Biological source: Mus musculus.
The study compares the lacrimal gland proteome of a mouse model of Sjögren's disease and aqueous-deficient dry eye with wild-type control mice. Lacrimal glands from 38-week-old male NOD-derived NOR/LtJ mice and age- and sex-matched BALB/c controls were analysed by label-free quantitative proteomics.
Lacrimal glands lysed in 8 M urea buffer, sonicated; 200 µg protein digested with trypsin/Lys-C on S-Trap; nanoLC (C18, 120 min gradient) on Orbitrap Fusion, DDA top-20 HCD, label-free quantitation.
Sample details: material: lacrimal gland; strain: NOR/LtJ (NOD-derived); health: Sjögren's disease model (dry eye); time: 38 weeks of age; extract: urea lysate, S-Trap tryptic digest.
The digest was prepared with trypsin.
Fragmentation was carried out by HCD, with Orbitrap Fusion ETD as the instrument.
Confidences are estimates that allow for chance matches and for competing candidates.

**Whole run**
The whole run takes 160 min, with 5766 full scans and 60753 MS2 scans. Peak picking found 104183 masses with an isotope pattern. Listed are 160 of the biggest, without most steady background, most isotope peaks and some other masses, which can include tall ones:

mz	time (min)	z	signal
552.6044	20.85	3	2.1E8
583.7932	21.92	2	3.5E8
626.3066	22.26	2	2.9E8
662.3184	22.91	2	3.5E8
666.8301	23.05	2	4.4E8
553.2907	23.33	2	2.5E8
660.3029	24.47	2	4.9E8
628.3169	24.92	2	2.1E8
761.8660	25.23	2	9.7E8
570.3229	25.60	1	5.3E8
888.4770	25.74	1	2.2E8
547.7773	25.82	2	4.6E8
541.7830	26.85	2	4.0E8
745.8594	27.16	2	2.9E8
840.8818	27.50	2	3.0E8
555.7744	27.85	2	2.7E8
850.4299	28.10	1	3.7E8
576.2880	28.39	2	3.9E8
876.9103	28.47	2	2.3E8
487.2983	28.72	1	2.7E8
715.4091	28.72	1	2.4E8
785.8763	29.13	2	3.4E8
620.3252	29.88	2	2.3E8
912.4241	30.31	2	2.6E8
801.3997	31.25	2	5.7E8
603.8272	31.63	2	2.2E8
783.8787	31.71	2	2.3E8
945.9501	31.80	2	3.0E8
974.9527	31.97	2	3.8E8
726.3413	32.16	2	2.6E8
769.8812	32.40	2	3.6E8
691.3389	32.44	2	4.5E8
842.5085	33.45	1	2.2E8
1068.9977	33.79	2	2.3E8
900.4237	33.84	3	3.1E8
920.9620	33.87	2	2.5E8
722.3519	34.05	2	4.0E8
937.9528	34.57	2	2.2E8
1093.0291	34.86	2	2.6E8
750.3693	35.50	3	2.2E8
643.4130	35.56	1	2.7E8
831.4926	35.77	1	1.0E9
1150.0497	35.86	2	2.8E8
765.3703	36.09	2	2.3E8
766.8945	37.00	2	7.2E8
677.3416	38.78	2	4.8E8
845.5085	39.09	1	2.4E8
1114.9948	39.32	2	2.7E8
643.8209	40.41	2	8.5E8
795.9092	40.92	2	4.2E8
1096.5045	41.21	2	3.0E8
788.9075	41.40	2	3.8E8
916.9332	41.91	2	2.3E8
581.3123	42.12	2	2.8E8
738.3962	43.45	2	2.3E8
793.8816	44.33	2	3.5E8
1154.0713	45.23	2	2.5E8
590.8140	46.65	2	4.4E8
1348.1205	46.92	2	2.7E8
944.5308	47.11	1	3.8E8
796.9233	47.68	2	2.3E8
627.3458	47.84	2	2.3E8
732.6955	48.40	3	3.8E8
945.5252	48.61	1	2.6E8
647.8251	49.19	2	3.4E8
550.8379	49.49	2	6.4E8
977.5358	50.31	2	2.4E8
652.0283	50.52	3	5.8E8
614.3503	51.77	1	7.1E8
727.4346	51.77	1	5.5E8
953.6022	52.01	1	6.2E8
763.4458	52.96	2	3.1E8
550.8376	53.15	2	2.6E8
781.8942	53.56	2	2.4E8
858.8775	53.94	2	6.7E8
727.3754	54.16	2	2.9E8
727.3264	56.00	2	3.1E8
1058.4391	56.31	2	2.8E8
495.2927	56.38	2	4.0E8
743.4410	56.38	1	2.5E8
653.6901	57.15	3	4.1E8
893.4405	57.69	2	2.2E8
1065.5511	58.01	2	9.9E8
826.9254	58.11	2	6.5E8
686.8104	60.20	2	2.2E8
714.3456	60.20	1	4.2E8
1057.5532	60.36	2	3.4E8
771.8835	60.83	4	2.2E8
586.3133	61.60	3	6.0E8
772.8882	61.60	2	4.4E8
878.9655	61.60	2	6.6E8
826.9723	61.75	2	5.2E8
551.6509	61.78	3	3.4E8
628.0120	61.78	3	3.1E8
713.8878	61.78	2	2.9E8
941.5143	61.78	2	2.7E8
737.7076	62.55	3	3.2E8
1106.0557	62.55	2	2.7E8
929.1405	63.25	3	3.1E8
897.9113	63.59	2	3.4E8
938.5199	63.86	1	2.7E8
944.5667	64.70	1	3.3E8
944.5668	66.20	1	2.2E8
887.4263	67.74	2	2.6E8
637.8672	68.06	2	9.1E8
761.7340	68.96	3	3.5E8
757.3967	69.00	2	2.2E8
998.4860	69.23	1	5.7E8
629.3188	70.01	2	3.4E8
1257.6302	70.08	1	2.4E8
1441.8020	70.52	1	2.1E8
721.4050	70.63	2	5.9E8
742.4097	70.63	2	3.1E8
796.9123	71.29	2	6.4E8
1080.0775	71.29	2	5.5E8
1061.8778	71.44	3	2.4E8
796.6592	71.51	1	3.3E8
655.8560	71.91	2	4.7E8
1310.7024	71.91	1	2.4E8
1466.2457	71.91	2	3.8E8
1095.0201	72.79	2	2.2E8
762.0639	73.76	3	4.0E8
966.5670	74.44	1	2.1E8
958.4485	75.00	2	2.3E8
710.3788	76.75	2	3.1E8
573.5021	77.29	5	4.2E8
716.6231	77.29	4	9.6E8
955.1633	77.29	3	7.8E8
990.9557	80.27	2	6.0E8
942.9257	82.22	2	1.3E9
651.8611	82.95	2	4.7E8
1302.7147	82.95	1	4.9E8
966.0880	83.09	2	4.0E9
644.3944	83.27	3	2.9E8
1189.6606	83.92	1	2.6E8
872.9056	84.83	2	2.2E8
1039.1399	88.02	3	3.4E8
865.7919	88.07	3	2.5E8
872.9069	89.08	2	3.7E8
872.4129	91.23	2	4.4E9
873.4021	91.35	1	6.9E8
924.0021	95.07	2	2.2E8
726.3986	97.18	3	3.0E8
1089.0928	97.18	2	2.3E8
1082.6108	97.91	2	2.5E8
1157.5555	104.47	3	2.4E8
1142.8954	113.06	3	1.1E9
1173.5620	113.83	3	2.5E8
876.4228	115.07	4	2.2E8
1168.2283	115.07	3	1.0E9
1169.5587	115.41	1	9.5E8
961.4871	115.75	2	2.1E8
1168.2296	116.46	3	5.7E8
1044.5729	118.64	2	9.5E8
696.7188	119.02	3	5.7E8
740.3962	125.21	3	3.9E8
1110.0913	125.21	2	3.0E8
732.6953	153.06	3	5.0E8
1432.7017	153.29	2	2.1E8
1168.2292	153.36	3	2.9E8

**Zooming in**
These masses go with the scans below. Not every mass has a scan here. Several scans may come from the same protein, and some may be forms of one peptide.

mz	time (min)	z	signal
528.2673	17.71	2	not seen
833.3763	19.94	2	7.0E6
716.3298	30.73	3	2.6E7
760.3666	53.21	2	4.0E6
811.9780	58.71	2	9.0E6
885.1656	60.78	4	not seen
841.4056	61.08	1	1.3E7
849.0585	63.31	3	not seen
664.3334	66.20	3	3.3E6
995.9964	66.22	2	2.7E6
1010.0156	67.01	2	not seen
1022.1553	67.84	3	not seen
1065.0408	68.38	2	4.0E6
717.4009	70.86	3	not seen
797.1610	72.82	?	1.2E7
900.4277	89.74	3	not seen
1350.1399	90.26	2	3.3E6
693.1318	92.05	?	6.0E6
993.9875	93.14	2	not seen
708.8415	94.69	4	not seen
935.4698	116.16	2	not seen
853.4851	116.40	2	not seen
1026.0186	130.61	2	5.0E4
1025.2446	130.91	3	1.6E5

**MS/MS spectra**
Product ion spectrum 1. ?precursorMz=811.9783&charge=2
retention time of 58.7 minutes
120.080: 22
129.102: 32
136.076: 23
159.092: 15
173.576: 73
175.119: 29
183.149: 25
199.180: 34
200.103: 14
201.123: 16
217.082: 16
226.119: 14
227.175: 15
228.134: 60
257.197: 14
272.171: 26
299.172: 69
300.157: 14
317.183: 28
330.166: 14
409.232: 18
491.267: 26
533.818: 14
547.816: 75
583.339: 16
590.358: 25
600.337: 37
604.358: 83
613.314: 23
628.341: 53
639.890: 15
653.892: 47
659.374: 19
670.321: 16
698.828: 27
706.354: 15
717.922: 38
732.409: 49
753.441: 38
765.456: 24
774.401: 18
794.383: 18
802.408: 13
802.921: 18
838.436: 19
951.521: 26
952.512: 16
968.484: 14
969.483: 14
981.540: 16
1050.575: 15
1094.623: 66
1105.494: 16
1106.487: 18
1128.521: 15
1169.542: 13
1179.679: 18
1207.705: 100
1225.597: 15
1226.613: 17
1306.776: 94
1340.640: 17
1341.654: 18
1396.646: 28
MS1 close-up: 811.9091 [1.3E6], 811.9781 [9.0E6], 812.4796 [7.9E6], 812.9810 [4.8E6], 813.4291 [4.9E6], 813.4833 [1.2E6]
Fragment annotation: 226.119 (int. PAG) | 257.197 (b2) | 299.172 (y3-H2O) | 300.157 (y3-NH3) | 317.183 (y3) | 330.166 (int. SEL) | 547.816 (b11²⁺) | 604.358 (b12²⁺) | 653.892 (b13²⁺) | 717.922 (b14²⁺) | 753.441 (b15²⁺) | 981.540 (b10) | 1094.623 (b11) | 1207.705 (b12) | 1306.776 (b13)
Peptide matches: {"KKPAGPSVSELIVQAV": "99%"}
From: Histone H1.1 (H1-1, P43275)

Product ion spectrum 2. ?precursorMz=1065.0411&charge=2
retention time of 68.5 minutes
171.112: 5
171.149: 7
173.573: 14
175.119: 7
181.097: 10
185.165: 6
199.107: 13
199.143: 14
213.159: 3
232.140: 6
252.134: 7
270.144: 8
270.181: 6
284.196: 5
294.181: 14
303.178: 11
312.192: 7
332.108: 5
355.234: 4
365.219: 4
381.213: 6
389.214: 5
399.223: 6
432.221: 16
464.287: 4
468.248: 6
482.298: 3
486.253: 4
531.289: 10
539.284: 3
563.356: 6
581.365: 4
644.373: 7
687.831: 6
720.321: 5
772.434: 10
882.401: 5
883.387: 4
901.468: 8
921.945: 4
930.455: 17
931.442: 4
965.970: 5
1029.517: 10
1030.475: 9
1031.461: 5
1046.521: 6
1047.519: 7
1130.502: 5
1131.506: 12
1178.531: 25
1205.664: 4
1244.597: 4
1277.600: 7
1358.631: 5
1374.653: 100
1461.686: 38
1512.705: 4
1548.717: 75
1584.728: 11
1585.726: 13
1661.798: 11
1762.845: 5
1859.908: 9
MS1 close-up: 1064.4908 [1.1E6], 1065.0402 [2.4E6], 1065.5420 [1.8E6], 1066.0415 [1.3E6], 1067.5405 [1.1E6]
Fragment annotation: 171.112 (int. VA) | 171.149 (a2) | 175.119 (y1) | 181.097 (int. PT-H2O) | 185.165 (int. LV-CO) | 199.107 (int. PT) | 199.143 (b2) | 213.159 (int. LV) | 232.140 (y2) | 252.134 (int. APT-H2O) | 270.144 (int. APT) | 270.181 (b3) | 294.181 (int. PTI-H2O) | 303.178 (y3) | 312.192 (int. PTI) | 399.223 (int. PTIS) | 432.221 (y4) | 486.253 (int. PTISS) | 531.289 (y5) | 563.356 (b6-H2O) | 581.365 (b6) | 644.373 (y6) | 687.831 (y12²⁺) | 772.434 (y7) | 901.468 (y8) | 921.945 (y17-NH3²⁺) | 930.455 (y17²⁺) | 965.970 (y18²⁺) | 1178.531 (y10) | 1277.600 (y11) | 1374.653 (y12) | 1461.686 (y13) | 1548.717 (y14) | 1661.798 (y15) | 1762.845 (y16) | 1859.908 (y17)
Peptide matches: {"VVAPTISSPVC(+45.99)QEQLVEAGR": "99%"}
From: Talin-1 (Tln1, P26039)

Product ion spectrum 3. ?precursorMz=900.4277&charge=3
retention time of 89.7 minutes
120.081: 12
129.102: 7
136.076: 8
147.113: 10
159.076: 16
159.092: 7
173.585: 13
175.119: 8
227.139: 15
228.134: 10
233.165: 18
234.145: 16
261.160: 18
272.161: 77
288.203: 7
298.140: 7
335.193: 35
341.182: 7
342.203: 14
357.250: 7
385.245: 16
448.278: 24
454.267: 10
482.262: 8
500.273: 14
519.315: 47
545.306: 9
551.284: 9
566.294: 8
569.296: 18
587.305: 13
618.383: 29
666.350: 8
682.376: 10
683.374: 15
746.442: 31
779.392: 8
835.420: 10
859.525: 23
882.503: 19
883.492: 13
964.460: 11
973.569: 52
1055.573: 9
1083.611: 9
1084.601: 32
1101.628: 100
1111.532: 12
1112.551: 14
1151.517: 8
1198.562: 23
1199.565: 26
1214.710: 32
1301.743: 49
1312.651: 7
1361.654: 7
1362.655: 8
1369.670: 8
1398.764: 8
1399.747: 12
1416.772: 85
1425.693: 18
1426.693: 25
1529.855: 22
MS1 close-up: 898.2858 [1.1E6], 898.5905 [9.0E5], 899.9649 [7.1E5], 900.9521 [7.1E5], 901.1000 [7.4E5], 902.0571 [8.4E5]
Fragment annotation: 129.102 (y1-H2O) | 136.076 (Imm-Y) | 147.113 (y1) | 159.092 (Imm-W) | 261.160 (y2) | 1151.517 (y10) | 1361.654 (y12) | 1362.655 (y12 13C)
Peptide matches: {"YVWLVYEQEQPLSC(+45.99)DEPILSNK": "60%"}
From: Phosphatidylethanolamine-binding protein 1 (Pebp1, P70296), if the peptide is right

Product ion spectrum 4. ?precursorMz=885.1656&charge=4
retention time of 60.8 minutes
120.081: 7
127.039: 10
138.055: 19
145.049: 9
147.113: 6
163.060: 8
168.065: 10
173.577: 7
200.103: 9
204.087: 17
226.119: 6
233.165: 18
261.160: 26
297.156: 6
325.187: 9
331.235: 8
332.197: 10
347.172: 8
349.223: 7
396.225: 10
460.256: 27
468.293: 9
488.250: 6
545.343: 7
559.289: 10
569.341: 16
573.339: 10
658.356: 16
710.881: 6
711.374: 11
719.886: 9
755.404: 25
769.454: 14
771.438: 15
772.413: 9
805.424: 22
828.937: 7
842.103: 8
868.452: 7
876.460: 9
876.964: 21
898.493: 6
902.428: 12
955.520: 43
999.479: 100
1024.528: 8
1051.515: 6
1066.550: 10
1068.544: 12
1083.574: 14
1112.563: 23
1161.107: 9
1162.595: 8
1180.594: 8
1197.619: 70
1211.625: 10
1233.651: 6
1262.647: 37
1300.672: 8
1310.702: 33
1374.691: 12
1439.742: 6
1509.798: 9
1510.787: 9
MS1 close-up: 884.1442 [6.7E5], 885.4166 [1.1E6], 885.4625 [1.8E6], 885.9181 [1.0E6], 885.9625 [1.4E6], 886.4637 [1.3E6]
Fragment annotation: nothing assigned
Peptide matches: none found
A peptide near this m/z would explain some peaks: APQVYVLPPPAEEMTK/2 at m/z 885.46, with 147.113 (y1) | 297.156 (b3) | 396.225 (b4) | 559.289 (b5) | 658.356 (b6) | 771.438 (b7) | 902.428 (y8) | 999.479 (y9) | 1112.563 (y10) | 1374.691 (y12)

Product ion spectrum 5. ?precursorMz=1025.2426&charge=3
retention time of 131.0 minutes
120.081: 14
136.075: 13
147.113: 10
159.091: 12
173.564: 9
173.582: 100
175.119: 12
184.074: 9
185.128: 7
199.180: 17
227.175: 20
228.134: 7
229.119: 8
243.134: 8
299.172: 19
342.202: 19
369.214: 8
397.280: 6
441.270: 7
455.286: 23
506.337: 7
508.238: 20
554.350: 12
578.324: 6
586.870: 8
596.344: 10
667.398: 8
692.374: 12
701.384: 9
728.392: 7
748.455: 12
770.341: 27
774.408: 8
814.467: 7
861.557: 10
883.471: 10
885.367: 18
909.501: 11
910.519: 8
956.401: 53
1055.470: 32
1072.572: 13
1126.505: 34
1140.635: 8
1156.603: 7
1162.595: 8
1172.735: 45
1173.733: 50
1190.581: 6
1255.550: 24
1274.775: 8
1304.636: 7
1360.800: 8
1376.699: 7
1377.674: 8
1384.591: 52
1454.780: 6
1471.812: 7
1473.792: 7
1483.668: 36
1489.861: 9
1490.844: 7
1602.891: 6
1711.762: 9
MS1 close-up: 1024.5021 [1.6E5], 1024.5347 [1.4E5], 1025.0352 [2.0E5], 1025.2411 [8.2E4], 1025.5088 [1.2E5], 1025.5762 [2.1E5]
Fragment annotation: 120.081 (Imm-F) | 136.075 (Imm-Y) | 147.113 (y1) | 299.172 (b3) | 369.214 (int. PSIA) | 506.337 (y4) | 578.324 (b6-H2O) | 586.870 (y10²⁺) | 596.344 (b6) | 748.455 (y6) | 861.557 (y7) | 909.501 (b9) | 1072.572 (b10) | 1172.735 (y10) | 1173.733 (y10 13C) | 1360.800 (y12) | 1454.780 (b14-NH3) | 1489.861 (y13)
Peptide matches: {"IGQPSIALEYINTAIESTPTLIELFLVK": "90%"}
From: N-alpha-acetyltransferase 15, NatA auxiliary subunit (Naa15, Q80UM3)
Likely also present: ILLDLVEEAVADFDAC(+45.99)IR/2 at m/z 1026.02, with 175.119 (y1) | 227.175 (b2) | 455.286 (b4) | 508.238 (y4) | 885.367 (y7) | 956.401 (y8) | 1055.470 (y9) | 1126.505 (y10) | 1255.550 (y11) | 1384.591 (y12) | 1483.668 (y13) | 1711.762 (y15)

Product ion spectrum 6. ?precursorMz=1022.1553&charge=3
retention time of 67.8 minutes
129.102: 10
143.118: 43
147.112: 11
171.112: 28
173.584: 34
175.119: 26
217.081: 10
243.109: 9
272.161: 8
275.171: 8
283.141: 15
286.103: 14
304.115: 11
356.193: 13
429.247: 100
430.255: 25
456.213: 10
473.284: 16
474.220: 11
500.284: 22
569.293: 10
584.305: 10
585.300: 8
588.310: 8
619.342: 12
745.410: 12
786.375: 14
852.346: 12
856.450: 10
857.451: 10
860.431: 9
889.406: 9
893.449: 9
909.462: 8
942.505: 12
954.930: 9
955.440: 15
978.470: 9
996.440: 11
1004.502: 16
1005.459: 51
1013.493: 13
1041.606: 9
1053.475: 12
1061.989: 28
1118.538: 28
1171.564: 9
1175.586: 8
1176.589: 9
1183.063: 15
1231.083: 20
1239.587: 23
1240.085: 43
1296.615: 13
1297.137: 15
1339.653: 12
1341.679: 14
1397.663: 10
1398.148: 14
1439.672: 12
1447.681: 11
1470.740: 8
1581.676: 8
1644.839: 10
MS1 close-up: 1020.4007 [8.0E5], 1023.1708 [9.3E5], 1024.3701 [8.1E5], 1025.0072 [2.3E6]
Fragment annotation: 143.118 (a2) | 171.112 (b2) | 175.119 (y1) | 272.161 (b3) | 286.103 (int. TDS-H2O) | 304.115 (int. TDS) | 356.193 (int. INQ) | 456.213 (b5-H2O) | 473.284 (y4) | 474.220 (b5) | 569.293 (b6-H2O) | 588.310 (y5) | 889.406 (y16²⁺) | 942.505 (b9) | 954.930 (y17²⁺) | 996.440 (y18-H2O²⁺) | 1005.459 (y18²⁺) | 1053.475 (y19-NH3²⁺) | 1061.989 (y19²⁺) | 1118.538 (y20²⁺) | 1231.083 (y22-NH3²⁺) | 1239.587 (y22²⁺) | 1240.085 (y22²⁺ 13C) | 1296.615 (b24²⁺) | 1339.653 (y24²⁺) | 1447.681 (y26²⁺)
Peptide matches: {"AVTDSINQLITMCTQQAP(+15.99)GQKECDNALR": "90%"}
From: Talin-1 (Tln1, P26039)

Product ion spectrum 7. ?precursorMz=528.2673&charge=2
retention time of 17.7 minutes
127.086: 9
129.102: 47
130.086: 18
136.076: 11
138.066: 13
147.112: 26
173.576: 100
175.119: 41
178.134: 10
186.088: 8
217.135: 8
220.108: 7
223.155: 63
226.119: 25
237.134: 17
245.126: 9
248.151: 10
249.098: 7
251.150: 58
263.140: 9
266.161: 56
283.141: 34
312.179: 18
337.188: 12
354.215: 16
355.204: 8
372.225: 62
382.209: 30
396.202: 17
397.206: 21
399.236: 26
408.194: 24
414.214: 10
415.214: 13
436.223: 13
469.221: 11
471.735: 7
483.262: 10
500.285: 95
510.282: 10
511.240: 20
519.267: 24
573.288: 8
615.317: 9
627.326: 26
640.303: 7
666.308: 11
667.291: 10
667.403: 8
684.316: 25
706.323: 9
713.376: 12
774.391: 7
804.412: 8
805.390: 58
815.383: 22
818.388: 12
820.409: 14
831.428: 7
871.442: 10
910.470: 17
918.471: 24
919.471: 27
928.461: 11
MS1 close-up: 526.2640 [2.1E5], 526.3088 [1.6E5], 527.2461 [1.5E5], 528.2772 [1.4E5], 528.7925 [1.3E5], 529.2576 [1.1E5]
Fragment annotation: 129.102 (y1-H2O) | 130.086 (y1-NH3) | 147.112 (y1) | 223.155 (a2) | 251.150 (b2) | 354.215 (y3-H2O) | 355.204 (y3-NH3) | 372.225 (y3) | 469.221 (b4) | 483.262 (y4-NH3) | 500.285 (y4) | 519.267 (precursor-H2O²⁺) | 666.308 (b6-H2O) | 667.291 (b6-NH3) | 684.316 (b6) | 805.390 (y7) | 918.471 (y8) | 919.471 (y8 13C)
Peptide matches: {"HLSMSQPQK": "99%"}
From: Ubiquitin carboxyl-terminal hydrolase 4 (Usp4, P35123)

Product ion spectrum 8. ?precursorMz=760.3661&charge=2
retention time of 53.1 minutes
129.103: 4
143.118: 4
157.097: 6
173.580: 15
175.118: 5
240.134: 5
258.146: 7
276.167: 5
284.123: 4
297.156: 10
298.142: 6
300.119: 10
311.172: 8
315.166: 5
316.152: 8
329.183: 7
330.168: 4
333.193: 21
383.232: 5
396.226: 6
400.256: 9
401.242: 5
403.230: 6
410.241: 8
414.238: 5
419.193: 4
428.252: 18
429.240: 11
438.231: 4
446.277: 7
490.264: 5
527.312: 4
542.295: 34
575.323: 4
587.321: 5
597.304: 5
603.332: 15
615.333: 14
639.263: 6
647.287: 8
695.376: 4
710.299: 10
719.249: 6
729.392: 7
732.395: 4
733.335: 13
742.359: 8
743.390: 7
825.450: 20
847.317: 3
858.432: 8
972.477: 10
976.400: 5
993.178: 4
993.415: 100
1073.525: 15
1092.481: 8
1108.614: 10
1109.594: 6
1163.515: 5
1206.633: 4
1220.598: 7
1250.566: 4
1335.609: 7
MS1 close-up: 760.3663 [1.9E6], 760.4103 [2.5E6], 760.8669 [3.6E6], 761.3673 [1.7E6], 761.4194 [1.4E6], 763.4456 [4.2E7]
Fragment annotation: 129.103 (a2) | 157.097 (b2) | 258.146 (y2-NH3) | 284.123 (int. PAD) | 329.183 (y3-NH3) | 400.256 (a5) | 403.230 (y4) | 410.241 (b5-H2O) | 428.252 (b5) | 490.264 (y5) | 527.312 (b6) | 639.263 (y6) | 710.299 (y7) | 976.400 (y10-NH3) | 993.415 (y10) | 1092.481 (y11) | 1163.515 (y12) | 1250.566 (y13)
Peptide matches: {"VGLSAVPADAC(+45.99)SGAQK": "99%"}
From: N-acylneuraminate cytidylyltransferase (Cmas, Q99KK2)
Likely also present: SPDFTNENPLETR/2 at m/z 760.35, with 175.118 (y1) | 276.167 (y2) | 300.119 (b3) | 729.392 (y6) | 858.432 (y7) | 972.477 (y8) | 1073.525 (y9) | 1220.598 (y10)

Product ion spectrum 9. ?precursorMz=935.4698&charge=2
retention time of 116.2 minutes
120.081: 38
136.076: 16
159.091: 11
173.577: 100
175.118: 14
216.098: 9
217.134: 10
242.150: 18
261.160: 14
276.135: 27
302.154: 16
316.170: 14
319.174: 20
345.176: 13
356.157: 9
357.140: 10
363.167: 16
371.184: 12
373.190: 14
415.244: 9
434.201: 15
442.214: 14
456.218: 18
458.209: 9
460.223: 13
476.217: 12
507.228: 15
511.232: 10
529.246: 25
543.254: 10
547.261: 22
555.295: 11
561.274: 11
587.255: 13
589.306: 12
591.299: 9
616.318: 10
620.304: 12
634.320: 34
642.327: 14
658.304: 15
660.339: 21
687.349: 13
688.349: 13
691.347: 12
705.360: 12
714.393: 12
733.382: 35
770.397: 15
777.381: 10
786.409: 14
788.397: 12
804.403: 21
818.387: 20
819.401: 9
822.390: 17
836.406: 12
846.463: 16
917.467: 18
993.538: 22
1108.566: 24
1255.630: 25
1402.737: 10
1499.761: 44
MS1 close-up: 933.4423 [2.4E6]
Fragment annotation: nothing assigned
Peptide matches: no peptide assigned

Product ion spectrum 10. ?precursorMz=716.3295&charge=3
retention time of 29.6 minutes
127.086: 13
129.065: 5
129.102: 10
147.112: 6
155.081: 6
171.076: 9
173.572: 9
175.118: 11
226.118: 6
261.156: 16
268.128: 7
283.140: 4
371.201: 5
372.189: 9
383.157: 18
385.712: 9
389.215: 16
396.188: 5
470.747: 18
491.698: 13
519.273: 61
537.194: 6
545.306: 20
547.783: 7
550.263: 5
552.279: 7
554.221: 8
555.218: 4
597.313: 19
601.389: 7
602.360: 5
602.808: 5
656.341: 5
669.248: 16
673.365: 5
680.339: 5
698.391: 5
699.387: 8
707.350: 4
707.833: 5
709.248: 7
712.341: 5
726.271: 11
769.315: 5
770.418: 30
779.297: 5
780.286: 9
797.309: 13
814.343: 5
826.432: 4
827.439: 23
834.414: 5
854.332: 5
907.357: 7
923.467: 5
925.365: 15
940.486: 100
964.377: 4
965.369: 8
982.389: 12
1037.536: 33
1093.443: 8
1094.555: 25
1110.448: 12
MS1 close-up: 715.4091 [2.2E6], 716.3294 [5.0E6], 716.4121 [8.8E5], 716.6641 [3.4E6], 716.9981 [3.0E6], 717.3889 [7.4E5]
Fragment annotation: nothing assigned
Peptide matches: unidentified

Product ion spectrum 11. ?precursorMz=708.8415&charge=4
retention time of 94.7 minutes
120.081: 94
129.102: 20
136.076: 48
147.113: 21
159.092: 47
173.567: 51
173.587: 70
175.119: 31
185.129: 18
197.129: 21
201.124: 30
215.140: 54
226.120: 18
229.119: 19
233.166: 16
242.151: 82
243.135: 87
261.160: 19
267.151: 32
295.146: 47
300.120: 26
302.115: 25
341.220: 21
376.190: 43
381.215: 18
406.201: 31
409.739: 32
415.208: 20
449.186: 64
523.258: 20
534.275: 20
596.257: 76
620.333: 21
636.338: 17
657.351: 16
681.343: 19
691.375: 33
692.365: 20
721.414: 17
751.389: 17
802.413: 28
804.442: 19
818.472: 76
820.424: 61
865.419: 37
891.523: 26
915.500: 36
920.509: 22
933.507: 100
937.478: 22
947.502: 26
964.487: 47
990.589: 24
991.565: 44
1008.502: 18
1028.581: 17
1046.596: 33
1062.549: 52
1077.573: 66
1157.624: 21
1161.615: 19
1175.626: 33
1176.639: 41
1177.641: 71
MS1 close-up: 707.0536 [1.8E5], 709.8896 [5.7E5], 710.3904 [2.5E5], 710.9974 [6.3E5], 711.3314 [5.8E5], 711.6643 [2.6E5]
Fragment annotation: 159.092 (Imm-W) | 175.119 (y1) | 300.120 (b3) | 409.739 (y7²⁺) | 523.258 (y9-NH3²⁺) | 721.414 (y6) | 818.472 (y7) | 947.502 (y8) | 1062.549 (y9) | 1161.615 (y10)
Peptide matches: {"(+42.01)-AADISQWAGPLC(+45.99)LQEVDEPPQHALR": "90%"}
From: Phosphatidylethanolamine-binding protein 1 (Pebp1, P70296)

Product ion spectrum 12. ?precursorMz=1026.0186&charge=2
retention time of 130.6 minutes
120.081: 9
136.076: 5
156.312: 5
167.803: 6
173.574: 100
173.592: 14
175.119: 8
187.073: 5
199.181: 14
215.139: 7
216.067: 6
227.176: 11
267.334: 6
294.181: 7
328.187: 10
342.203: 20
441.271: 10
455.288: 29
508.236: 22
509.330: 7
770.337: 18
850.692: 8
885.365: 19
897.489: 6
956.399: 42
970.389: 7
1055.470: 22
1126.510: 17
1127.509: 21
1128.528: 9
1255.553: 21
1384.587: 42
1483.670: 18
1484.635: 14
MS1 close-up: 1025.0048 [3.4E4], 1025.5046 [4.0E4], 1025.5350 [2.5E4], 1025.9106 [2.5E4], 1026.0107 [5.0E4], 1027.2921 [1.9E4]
Fragment annotation: 120.081 (Imm-F) | 175.119 (y1) | 187.073 (int. AD) | 199.181 (a2) | 227.176 (b2) | 328.187 (int. DLV) | 342.203 (int. LLD) | 441.271 (int. LDLV) | 455.288 (b4) | 508.236 (y4) | 770.337 (y6) | 885.365 (y7) | 956.399 (y8) | 1055.470 (y9) | 1126.510 (y10) | 1127.509 (y10 13C) | 1255.553 (y11) | 1384.587 (y12) | 1483.670 (y13)
Peptide matches: {"ILLDLVEEAVADFDAC(+45.99)IR": "98%"}
From: Mitochondrial import receptor subunit TOM70 (Tomm70, Q9CZW5)

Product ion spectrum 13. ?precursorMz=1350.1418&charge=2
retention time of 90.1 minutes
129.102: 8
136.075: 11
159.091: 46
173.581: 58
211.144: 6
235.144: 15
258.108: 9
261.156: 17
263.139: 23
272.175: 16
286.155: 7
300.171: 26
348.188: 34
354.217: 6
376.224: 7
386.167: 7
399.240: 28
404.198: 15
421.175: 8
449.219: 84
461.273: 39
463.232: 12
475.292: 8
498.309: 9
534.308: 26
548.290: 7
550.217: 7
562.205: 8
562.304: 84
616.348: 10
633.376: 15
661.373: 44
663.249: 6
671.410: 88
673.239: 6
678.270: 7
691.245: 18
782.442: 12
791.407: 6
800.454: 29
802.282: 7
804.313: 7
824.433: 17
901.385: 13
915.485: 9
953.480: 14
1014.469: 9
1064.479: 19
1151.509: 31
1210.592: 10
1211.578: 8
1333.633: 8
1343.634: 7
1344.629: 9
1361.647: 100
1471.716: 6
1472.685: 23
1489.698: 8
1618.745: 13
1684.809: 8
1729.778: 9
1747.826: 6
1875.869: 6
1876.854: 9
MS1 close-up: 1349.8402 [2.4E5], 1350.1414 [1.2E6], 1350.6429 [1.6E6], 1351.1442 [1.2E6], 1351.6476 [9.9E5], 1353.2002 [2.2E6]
Fragment annotation: 129.102 (y1-H2O) | 136.075 (Imm-Y) | 159.091 (Imm-W) | 211.144 (int. PL) | 235.144 (a2) | 258.108 (int. EQ) | 261.156 (y2) | 263.139 (b2) | 272.175 (int. WL-CO) | 286.155 (int. VW) | 300.171 (int. WL) | 348.188 (y3) | 376.224 (int. LVY) | 386.167 (int. QEQ) | 399.240 (int. VWL) | 421.175 (int. YEQ) | 449.219 (b3) | 461.273 (y4) | 498.309 (int. VWLV) | 534.308 (a4) | 550.217 (int. YEQE) | 562.205 (int. PLSC(+45.99)D) | 562.304 (b4) | 633.376 (a5) | 661.373 (b5) | 671.410 (y6) | 691.245 (int. PLSC(+45.99)DE) | 782.442 (y7-H2O) | 800.454 (y7) | 824.433 (b6) | 915.485 (y8) | 953.480 (b7) | 1064.479 (y9) | 1151.509 (y10) | 1210.592 (b9) | 1343.634 (y12-H2O) | 1344.629 (y12-NH3) | 1361.647 (y12) | 1472.685 (y13-NH3) | 1489.698 (y13) | 1618.745 (y14) | 1729.778 (y15-NH3)
Peptide matches: {"YVWLVYEQEQPLSC(+45.99)DEPILSNK": "99%"}
From: Phosphatidylethanolamine-binding protein 1 (Pebp1, P70296)

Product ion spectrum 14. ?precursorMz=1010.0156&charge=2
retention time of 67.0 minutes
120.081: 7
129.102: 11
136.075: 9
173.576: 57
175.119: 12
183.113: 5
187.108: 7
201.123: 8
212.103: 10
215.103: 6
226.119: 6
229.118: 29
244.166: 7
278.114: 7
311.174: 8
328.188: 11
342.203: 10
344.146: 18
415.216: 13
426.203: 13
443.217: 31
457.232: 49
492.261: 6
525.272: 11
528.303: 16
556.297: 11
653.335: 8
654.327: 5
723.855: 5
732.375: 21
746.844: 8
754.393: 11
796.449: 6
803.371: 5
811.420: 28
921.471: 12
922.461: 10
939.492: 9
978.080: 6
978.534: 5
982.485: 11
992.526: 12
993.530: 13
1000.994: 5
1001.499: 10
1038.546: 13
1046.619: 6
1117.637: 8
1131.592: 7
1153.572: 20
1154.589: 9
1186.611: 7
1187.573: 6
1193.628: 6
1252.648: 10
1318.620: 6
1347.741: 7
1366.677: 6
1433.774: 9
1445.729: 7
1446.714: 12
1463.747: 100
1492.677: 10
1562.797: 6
Fragment annotation: 129.102 (y1-H2O) | 187.108 (int. DV-CO) | 201.123 (a2) | 212.103 (int. PN) | 215.103 (int. DV) | 229.118 (b2) | 311.174 (int. VPN) | 328.188 (int. IDV) | 342.203 (b3) | 344.146 (int. DID) | 415.216 (y3) | 426.203 (int. DVPN) | 443.217 (int. DIDV) | 457.232 (b4) | 525.272 (int. PNVDV) | 528.303 (y4) | 556.297 (b5) | 723.855 (y13-NH3²⁺) | 732.375 (y13²⁺) | 754.393 (y6) | 811.420 (y7) | 921.471 (y8-H2O) | 922.461 (y8-NH3) | 939.492 (y8) | 1000.994 (precursor-H2O²⁺) | 1001.499 (precursor-NH3²⁺) | 1038.546 (y9) | 1153.572 (y10) | 1252.648 (y11) | 1366.677 (y12) | 1445.729 (y13-H2O) | 1446.714 (y13-NH3) | 1463.747 (y13) | 1562.797 (y14)
Peptide matches: {"LDIDVPNVDVQGPELHMK": "99%"}
From: AHNAK nucleoprotein (Ahnak, E9Q616)

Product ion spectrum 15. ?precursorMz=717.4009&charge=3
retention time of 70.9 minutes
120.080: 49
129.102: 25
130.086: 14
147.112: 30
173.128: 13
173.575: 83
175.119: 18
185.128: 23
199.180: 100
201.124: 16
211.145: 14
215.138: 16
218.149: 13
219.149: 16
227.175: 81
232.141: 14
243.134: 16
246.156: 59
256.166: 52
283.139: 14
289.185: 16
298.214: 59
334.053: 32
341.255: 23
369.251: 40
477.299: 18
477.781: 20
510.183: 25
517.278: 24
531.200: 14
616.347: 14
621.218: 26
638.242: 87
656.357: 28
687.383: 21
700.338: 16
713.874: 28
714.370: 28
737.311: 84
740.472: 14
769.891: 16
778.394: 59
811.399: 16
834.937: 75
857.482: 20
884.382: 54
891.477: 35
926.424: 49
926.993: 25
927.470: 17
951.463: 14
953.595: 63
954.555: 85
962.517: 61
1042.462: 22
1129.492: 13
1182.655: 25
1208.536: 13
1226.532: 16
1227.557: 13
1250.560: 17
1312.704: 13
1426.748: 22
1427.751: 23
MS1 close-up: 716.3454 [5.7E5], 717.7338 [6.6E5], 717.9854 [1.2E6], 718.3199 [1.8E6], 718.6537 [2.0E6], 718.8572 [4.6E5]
Fragment annotation: 129.102 (y1-H2O) | 130.086 (y1-NH3) | 147.112 (y1) | 185.128 (int. LA) | 199.180 (a2) | 201.124 (y2-NH3) | 211.145 (int. PL) | 215.138 (int. LE-CO) | 218.149 (y2) | 227.175 (b2) | 243.134 (int. LE) | 256.166 (int. LAA) | 289.185 (y3) | 298.214 (b3) | 341.255 (a4) | 369.251 (b4) | 477.299 (y9²⁺) | 656.357 (y13²⁺) | 713.874 (y14²⁺) | 714.370 (y14²⁺ 13C) | 740.472 (y7) | 769.891 (y15-NH3²⁺) | 778.394 (y15²⁺) | 834.937 (y16²⁺) | 891.477 (y17²⁺) | 926.993 (y18²⁺) | 953.595 (y9) | 962.517 (y19²⁺) | 1182.655 (y12) | 1426.748 (y14) | 1427.751 (y14 13C)
Peptide matches: {"LLAALLEDEGGN(+0.98)GRPLLQAAK": "90%"}
From: Talin-1 (Tln1, P26039)

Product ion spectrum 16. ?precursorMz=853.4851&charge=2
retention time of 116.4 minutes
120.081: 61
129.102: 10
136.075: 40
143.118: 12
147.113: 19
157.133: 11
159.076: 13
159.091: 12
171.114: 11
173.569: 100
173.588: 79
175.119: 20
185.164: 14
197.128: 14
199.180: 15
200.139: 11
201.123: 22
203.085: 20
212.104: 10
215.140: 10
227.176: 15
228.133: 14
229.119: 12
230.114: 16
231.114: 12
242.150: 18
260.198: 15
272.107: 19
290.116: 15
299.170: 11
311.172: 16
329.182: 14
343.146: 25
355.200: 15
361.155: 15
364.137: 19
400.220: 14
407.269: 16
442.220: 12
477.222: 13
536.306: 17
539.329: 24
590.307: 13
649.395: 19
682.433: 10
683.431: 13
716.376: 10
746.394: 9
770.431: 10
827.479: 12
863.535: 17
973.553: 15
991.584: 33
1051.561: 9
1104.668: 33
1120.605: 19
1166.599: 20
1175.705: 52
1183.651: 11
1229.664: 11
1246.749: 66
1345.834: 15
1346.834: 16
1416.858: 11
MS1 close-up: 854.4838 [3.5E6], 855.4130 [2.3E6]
Fragment annotation: 120.081 (Imm-F) | 129.102 (y1-H2O) | 147.113 (y1) | 203.085 (b2) | 212.104 (int. ASA-H2O) | 230.114 (int. ASA) | 242.150 (int. AVA) | 260.198 (y2) | 272.107 (b3-H2O) | 290.116 (b3) | 329.182 (int. ASAV) | 343.146 (b4-H2O) | 361.155 (b4) | 407.269 (y3) | 442.220 (b5-H2O) | 536.306 (y4) | 649.395 (y5) | 863.535 (y7) | 991.584 (y8) | 1104.668 (y9) | 1175.705 (y10) | 1246.749 (y11) | 1345.834 (y12) | 1346.834 (y12 13C) | 1416.858 (y13)
Peptide matches: {"MASAVAAIQTLLEFLK": "99%"}
From: Translation initiation factor eIF2B subunit alpha (Eif2b1, Q99LC8)

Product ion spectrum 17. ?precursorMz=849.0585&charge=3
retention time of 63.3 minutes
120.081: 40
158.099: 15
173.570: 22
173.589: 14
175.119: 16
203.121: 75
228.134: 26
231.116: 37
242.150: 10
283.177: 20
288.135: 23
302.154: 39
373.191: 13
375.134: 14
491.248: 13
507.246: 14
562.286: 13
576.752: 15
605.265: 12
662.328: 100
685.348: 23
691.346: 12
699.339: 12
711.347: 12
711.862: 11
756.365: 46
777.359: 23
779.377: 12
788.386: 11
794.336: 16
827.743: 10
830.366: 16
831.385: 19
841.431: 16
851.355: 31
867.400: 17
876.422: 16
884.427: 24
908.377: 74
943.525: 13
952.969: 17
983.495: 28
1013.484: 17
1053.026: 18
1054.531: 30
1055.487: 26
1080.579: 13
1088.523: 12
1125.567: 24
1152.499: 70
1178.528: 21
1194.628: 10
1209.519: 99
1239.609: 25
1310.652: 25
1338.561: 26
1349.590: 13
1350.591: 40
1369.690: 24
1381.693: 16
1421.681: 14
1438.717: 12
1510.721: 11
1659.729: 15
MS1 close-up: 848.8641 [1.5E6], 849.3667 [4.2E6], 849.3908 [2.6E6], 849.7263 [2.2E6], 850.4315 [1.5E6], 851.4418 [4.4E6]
Fragment annotation: 203.121 (a2) | 231.116 (b2) | 242.150 (int. VAA) | 302.154 (b3) | 373.191 (b4) | 491.248 (y4) | 562.286 (y5) | 691.346 (y14²⁺) | 699.339 (y6) | 756.365 (y7) | 830.366 (y16²⁺) | 867.400 (y8-NH3) | 884.427 (y8) | 983.495 (y9) | 1054.531 (y10) | 1125.567 (y11) | 1239.609 (y12) | 1310.652 (y13) | 1381.693 (y14) | 1510.721 (y15) | 1659.729 (y16)
Peptide matches: {"MVAAATNNLC(+45.99)EAANAAVQGHASQEK": "99%"}
From: Talin-1 (Tln1, P26039)

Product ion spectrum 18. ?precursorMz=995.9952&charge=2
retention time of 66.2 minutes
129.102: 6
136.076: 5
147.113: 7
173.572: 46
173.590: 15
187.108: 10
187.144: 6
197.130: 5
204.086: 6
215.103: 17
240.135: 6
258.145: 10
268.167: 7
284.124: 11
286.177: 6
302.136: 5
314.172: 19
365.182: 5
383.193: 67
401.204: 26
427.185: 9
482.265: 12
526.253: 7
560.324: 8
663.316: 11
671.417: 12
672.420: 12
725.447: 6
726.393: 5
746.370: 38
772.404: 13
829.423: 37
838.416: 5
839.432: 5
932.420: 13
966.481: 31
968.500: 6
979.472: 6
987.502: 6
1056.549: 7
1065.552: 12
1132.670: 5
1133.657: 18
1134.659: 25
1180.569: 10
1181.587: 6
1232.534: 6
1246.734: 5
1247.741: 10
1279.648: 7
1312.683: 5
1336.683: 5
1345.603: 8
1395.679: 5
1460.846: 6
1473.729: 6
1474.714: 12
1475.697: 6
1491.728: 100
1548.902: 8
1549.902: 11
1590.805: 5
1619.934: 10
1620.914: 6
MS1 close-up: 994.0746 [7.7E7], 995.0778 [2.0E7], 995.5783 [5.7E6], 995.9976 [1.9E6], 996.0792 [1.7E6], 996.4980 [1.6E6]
Fragment annotation: 129.102 (y1-H2O) | 147.113 (y1) | 187.108 (a2) | 197.130 (int. VP) | 215.103 (b2) | 284.124 (int. DVS-H2O) | 286.177 (a3) | 302.136 (int. DVS) | 314.172 (b3) | 383.193 (b4-H2O) | 401.204 (b4) | 427.185 (int. PDVD) | 482.265 (b5-H2O) | 526.253 (int. PDVDV) | 560.324 (y4) | 663.316 (int. PDVDVH) | 746.370 (y13²⁺) | 772.404 (y6) | 829.423 (y7) | 839.432 (y15²⁺) | 966.481 (y8) | 987.502 (precursor-NH3²⁺) | 1065.552 (y9) | 1180.569 (y10) | 1279.648 (y11) | 1473.729 (y13-H2O) | 1474.714 (y13-NH3) | 1491.728 (y13) | 1590.805 (y14)
Peptide matches: {"VDVSVPDVDVHGPDWNLK": "99%"}
From: AHNAK nucleoprotein (Ahnak, E9Q616)

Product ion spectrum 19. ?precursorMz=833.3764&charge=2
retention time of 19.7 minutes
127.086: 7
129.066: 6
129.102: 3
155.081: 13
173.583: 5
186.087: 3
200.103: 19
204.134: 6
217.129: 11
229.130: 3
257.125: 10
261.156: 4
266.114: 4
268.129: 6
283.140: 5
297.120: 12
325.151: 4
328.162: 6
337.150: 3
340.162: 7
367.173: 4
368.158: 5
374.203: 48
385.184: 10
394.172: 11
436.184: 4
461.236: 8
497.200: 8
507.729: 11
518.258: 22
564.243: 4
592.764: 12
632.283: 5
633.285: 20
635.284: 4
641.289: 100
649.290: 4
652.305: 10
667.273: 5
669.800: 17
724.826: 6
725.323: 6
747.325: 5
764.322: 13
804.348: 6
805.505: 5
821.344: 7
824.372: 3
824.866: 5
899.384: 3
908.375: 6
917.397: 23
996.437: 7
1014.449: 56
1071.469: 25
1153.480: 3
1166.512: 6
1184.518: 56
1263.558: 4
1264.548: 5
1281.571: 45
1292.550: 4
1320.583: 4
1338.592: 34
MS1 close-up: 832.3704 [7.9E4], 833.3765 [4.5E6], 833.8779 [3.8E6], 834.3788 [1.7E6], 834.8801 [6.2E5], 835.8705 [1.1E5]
Fragment annotation: nothing assigned
Peptide matches: none found

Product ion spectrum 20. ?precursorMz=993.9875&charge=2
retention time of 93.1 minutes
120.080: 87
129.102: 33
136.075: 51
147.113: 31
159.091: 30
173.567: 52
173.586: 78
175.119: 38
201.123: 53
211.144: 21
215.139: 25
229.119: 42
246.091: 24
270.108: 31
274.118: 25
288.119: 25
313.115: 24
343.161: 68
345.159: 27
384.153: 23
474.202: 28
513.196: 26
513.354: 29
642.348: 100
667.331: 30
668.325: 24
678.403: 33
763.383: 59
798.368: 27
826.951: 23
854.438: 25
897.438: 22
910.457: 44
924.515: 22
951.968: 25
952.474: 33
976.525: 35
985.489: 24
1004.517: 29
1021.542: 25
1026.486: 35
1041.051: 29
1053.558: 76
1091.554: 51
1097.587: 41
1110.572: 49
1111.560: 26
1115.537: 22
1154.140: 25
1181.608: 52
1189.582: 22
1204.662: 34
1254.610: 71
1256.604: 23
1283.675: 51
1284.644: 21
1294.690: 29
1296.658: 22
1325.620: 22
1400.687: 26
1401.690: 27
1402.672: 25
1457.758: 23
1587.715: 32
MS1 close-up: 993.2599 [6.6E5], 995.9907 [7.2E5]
Fragment annotation: 120.080 (Imm-F) | 129.102 (y1-H2O) | 136.075 (Imm-Y) | 147.113 (y1) | 313.115 (b3-NH3) | 384.153 (b4-NH3) | 513.196 (b5-NH3) | 763.383 (y7) | 910.457 (y8) | 1110.572 (y10) | 1181.608 (y11) | 1294.690 (y12) | 1457.758 (y13)
Peptide matches: {"QSNAEYLASLFPAC(+45.99)TVVK": "90%"}
From: Metalloreductase STEAP3 (Steap3, Q8CI59)

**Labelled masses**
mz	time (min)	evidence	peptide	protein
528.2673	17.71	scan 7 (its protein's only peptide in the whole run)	HLSMSQPQK	Usp4 (rests on one peptide)
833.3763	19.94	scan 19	unknown	-
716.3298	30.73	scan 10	unknown	-
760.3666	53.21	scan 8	VGLSAVPADAC(+45.99)SGAQK	Cmas
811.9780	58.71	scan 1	KKPAGPSVSELIVQAV	H1-1
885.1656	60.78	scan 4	unknown	-
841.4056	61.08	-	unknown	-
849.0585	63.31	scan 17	MVAAATNNLC(+45.99)EAANAAVQGHASQEK	Tln1
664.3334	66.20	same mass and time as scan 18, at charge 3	VDVSVPDVDVHGPDWNLK	Ahnak
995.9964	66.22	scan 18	VDVSVPDVDVHGPDWNLK	Ahnak
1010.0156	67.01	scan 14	LDIDVPNVDVQGPELHMK	Ahnak
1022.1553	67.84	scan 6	AVTDSINQLITMCTQQAP(+15.99)GQKECDNALR	Tln1
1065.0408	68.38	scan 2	VVAPTISSPVC(+45.99)QEQLVEAGR	Tln1
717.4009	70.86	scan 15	LLAALLEDEGGN(+0.98)GRPLLQAAK	Tln1
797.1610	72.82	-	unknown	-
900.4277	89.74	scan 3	YVWLVYEQEQPLSC(+45.99)DEPILSNK (uncertain)	Pebp1, if the peptide is right
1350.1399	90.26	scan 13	YVWLVYEQEQPLSC(+45.99)DEPILSNK	Pebp1
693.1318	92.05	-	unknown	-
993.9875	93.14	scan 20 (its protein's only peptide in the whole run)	QSNAEYLASLFPAC(+45.99)TVVK	Steap3 (rests on one peptide)
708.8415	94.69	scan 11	(+42.01)-AADISQWAGPLC(+45.99)LQEVDEPPQHALR	Pebp1
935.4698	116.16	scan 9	unknown	-
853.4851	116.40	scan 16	MASAVAAIQTLLEFLK	Eif2b1
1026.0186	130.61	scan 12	ILLDLVEEAVADFDAC(+45.99)IR	Tomm70
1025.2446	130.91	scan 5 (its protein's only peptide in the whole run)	IGQPSIALEYINTAIESTPTLIELFLVK	Naa15 (rests on one peptide)

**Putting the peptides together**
- Scans 2, 6, 15 and 17: 4 peptides of Talin-1 (Tln1, P26039). These scans cover residues 593-613, 722-741, 1341-1368 and 2399-2423 of its 2541 residues.
- Scans 11 and 13: 2 peptides of Phosphatidylethanolamine-binding protein 1 (Pebp1, P70296). These scans cover residues 2-26 and 120-141 of its 187 residues. Scan 3 may belong here too.
- Scans 14 and 18: 2 peptides of AHNAK nucleoprotein (Ahnak, E9Q616). These scans cover residues 858-875 and 979-996 of its 5656 residues.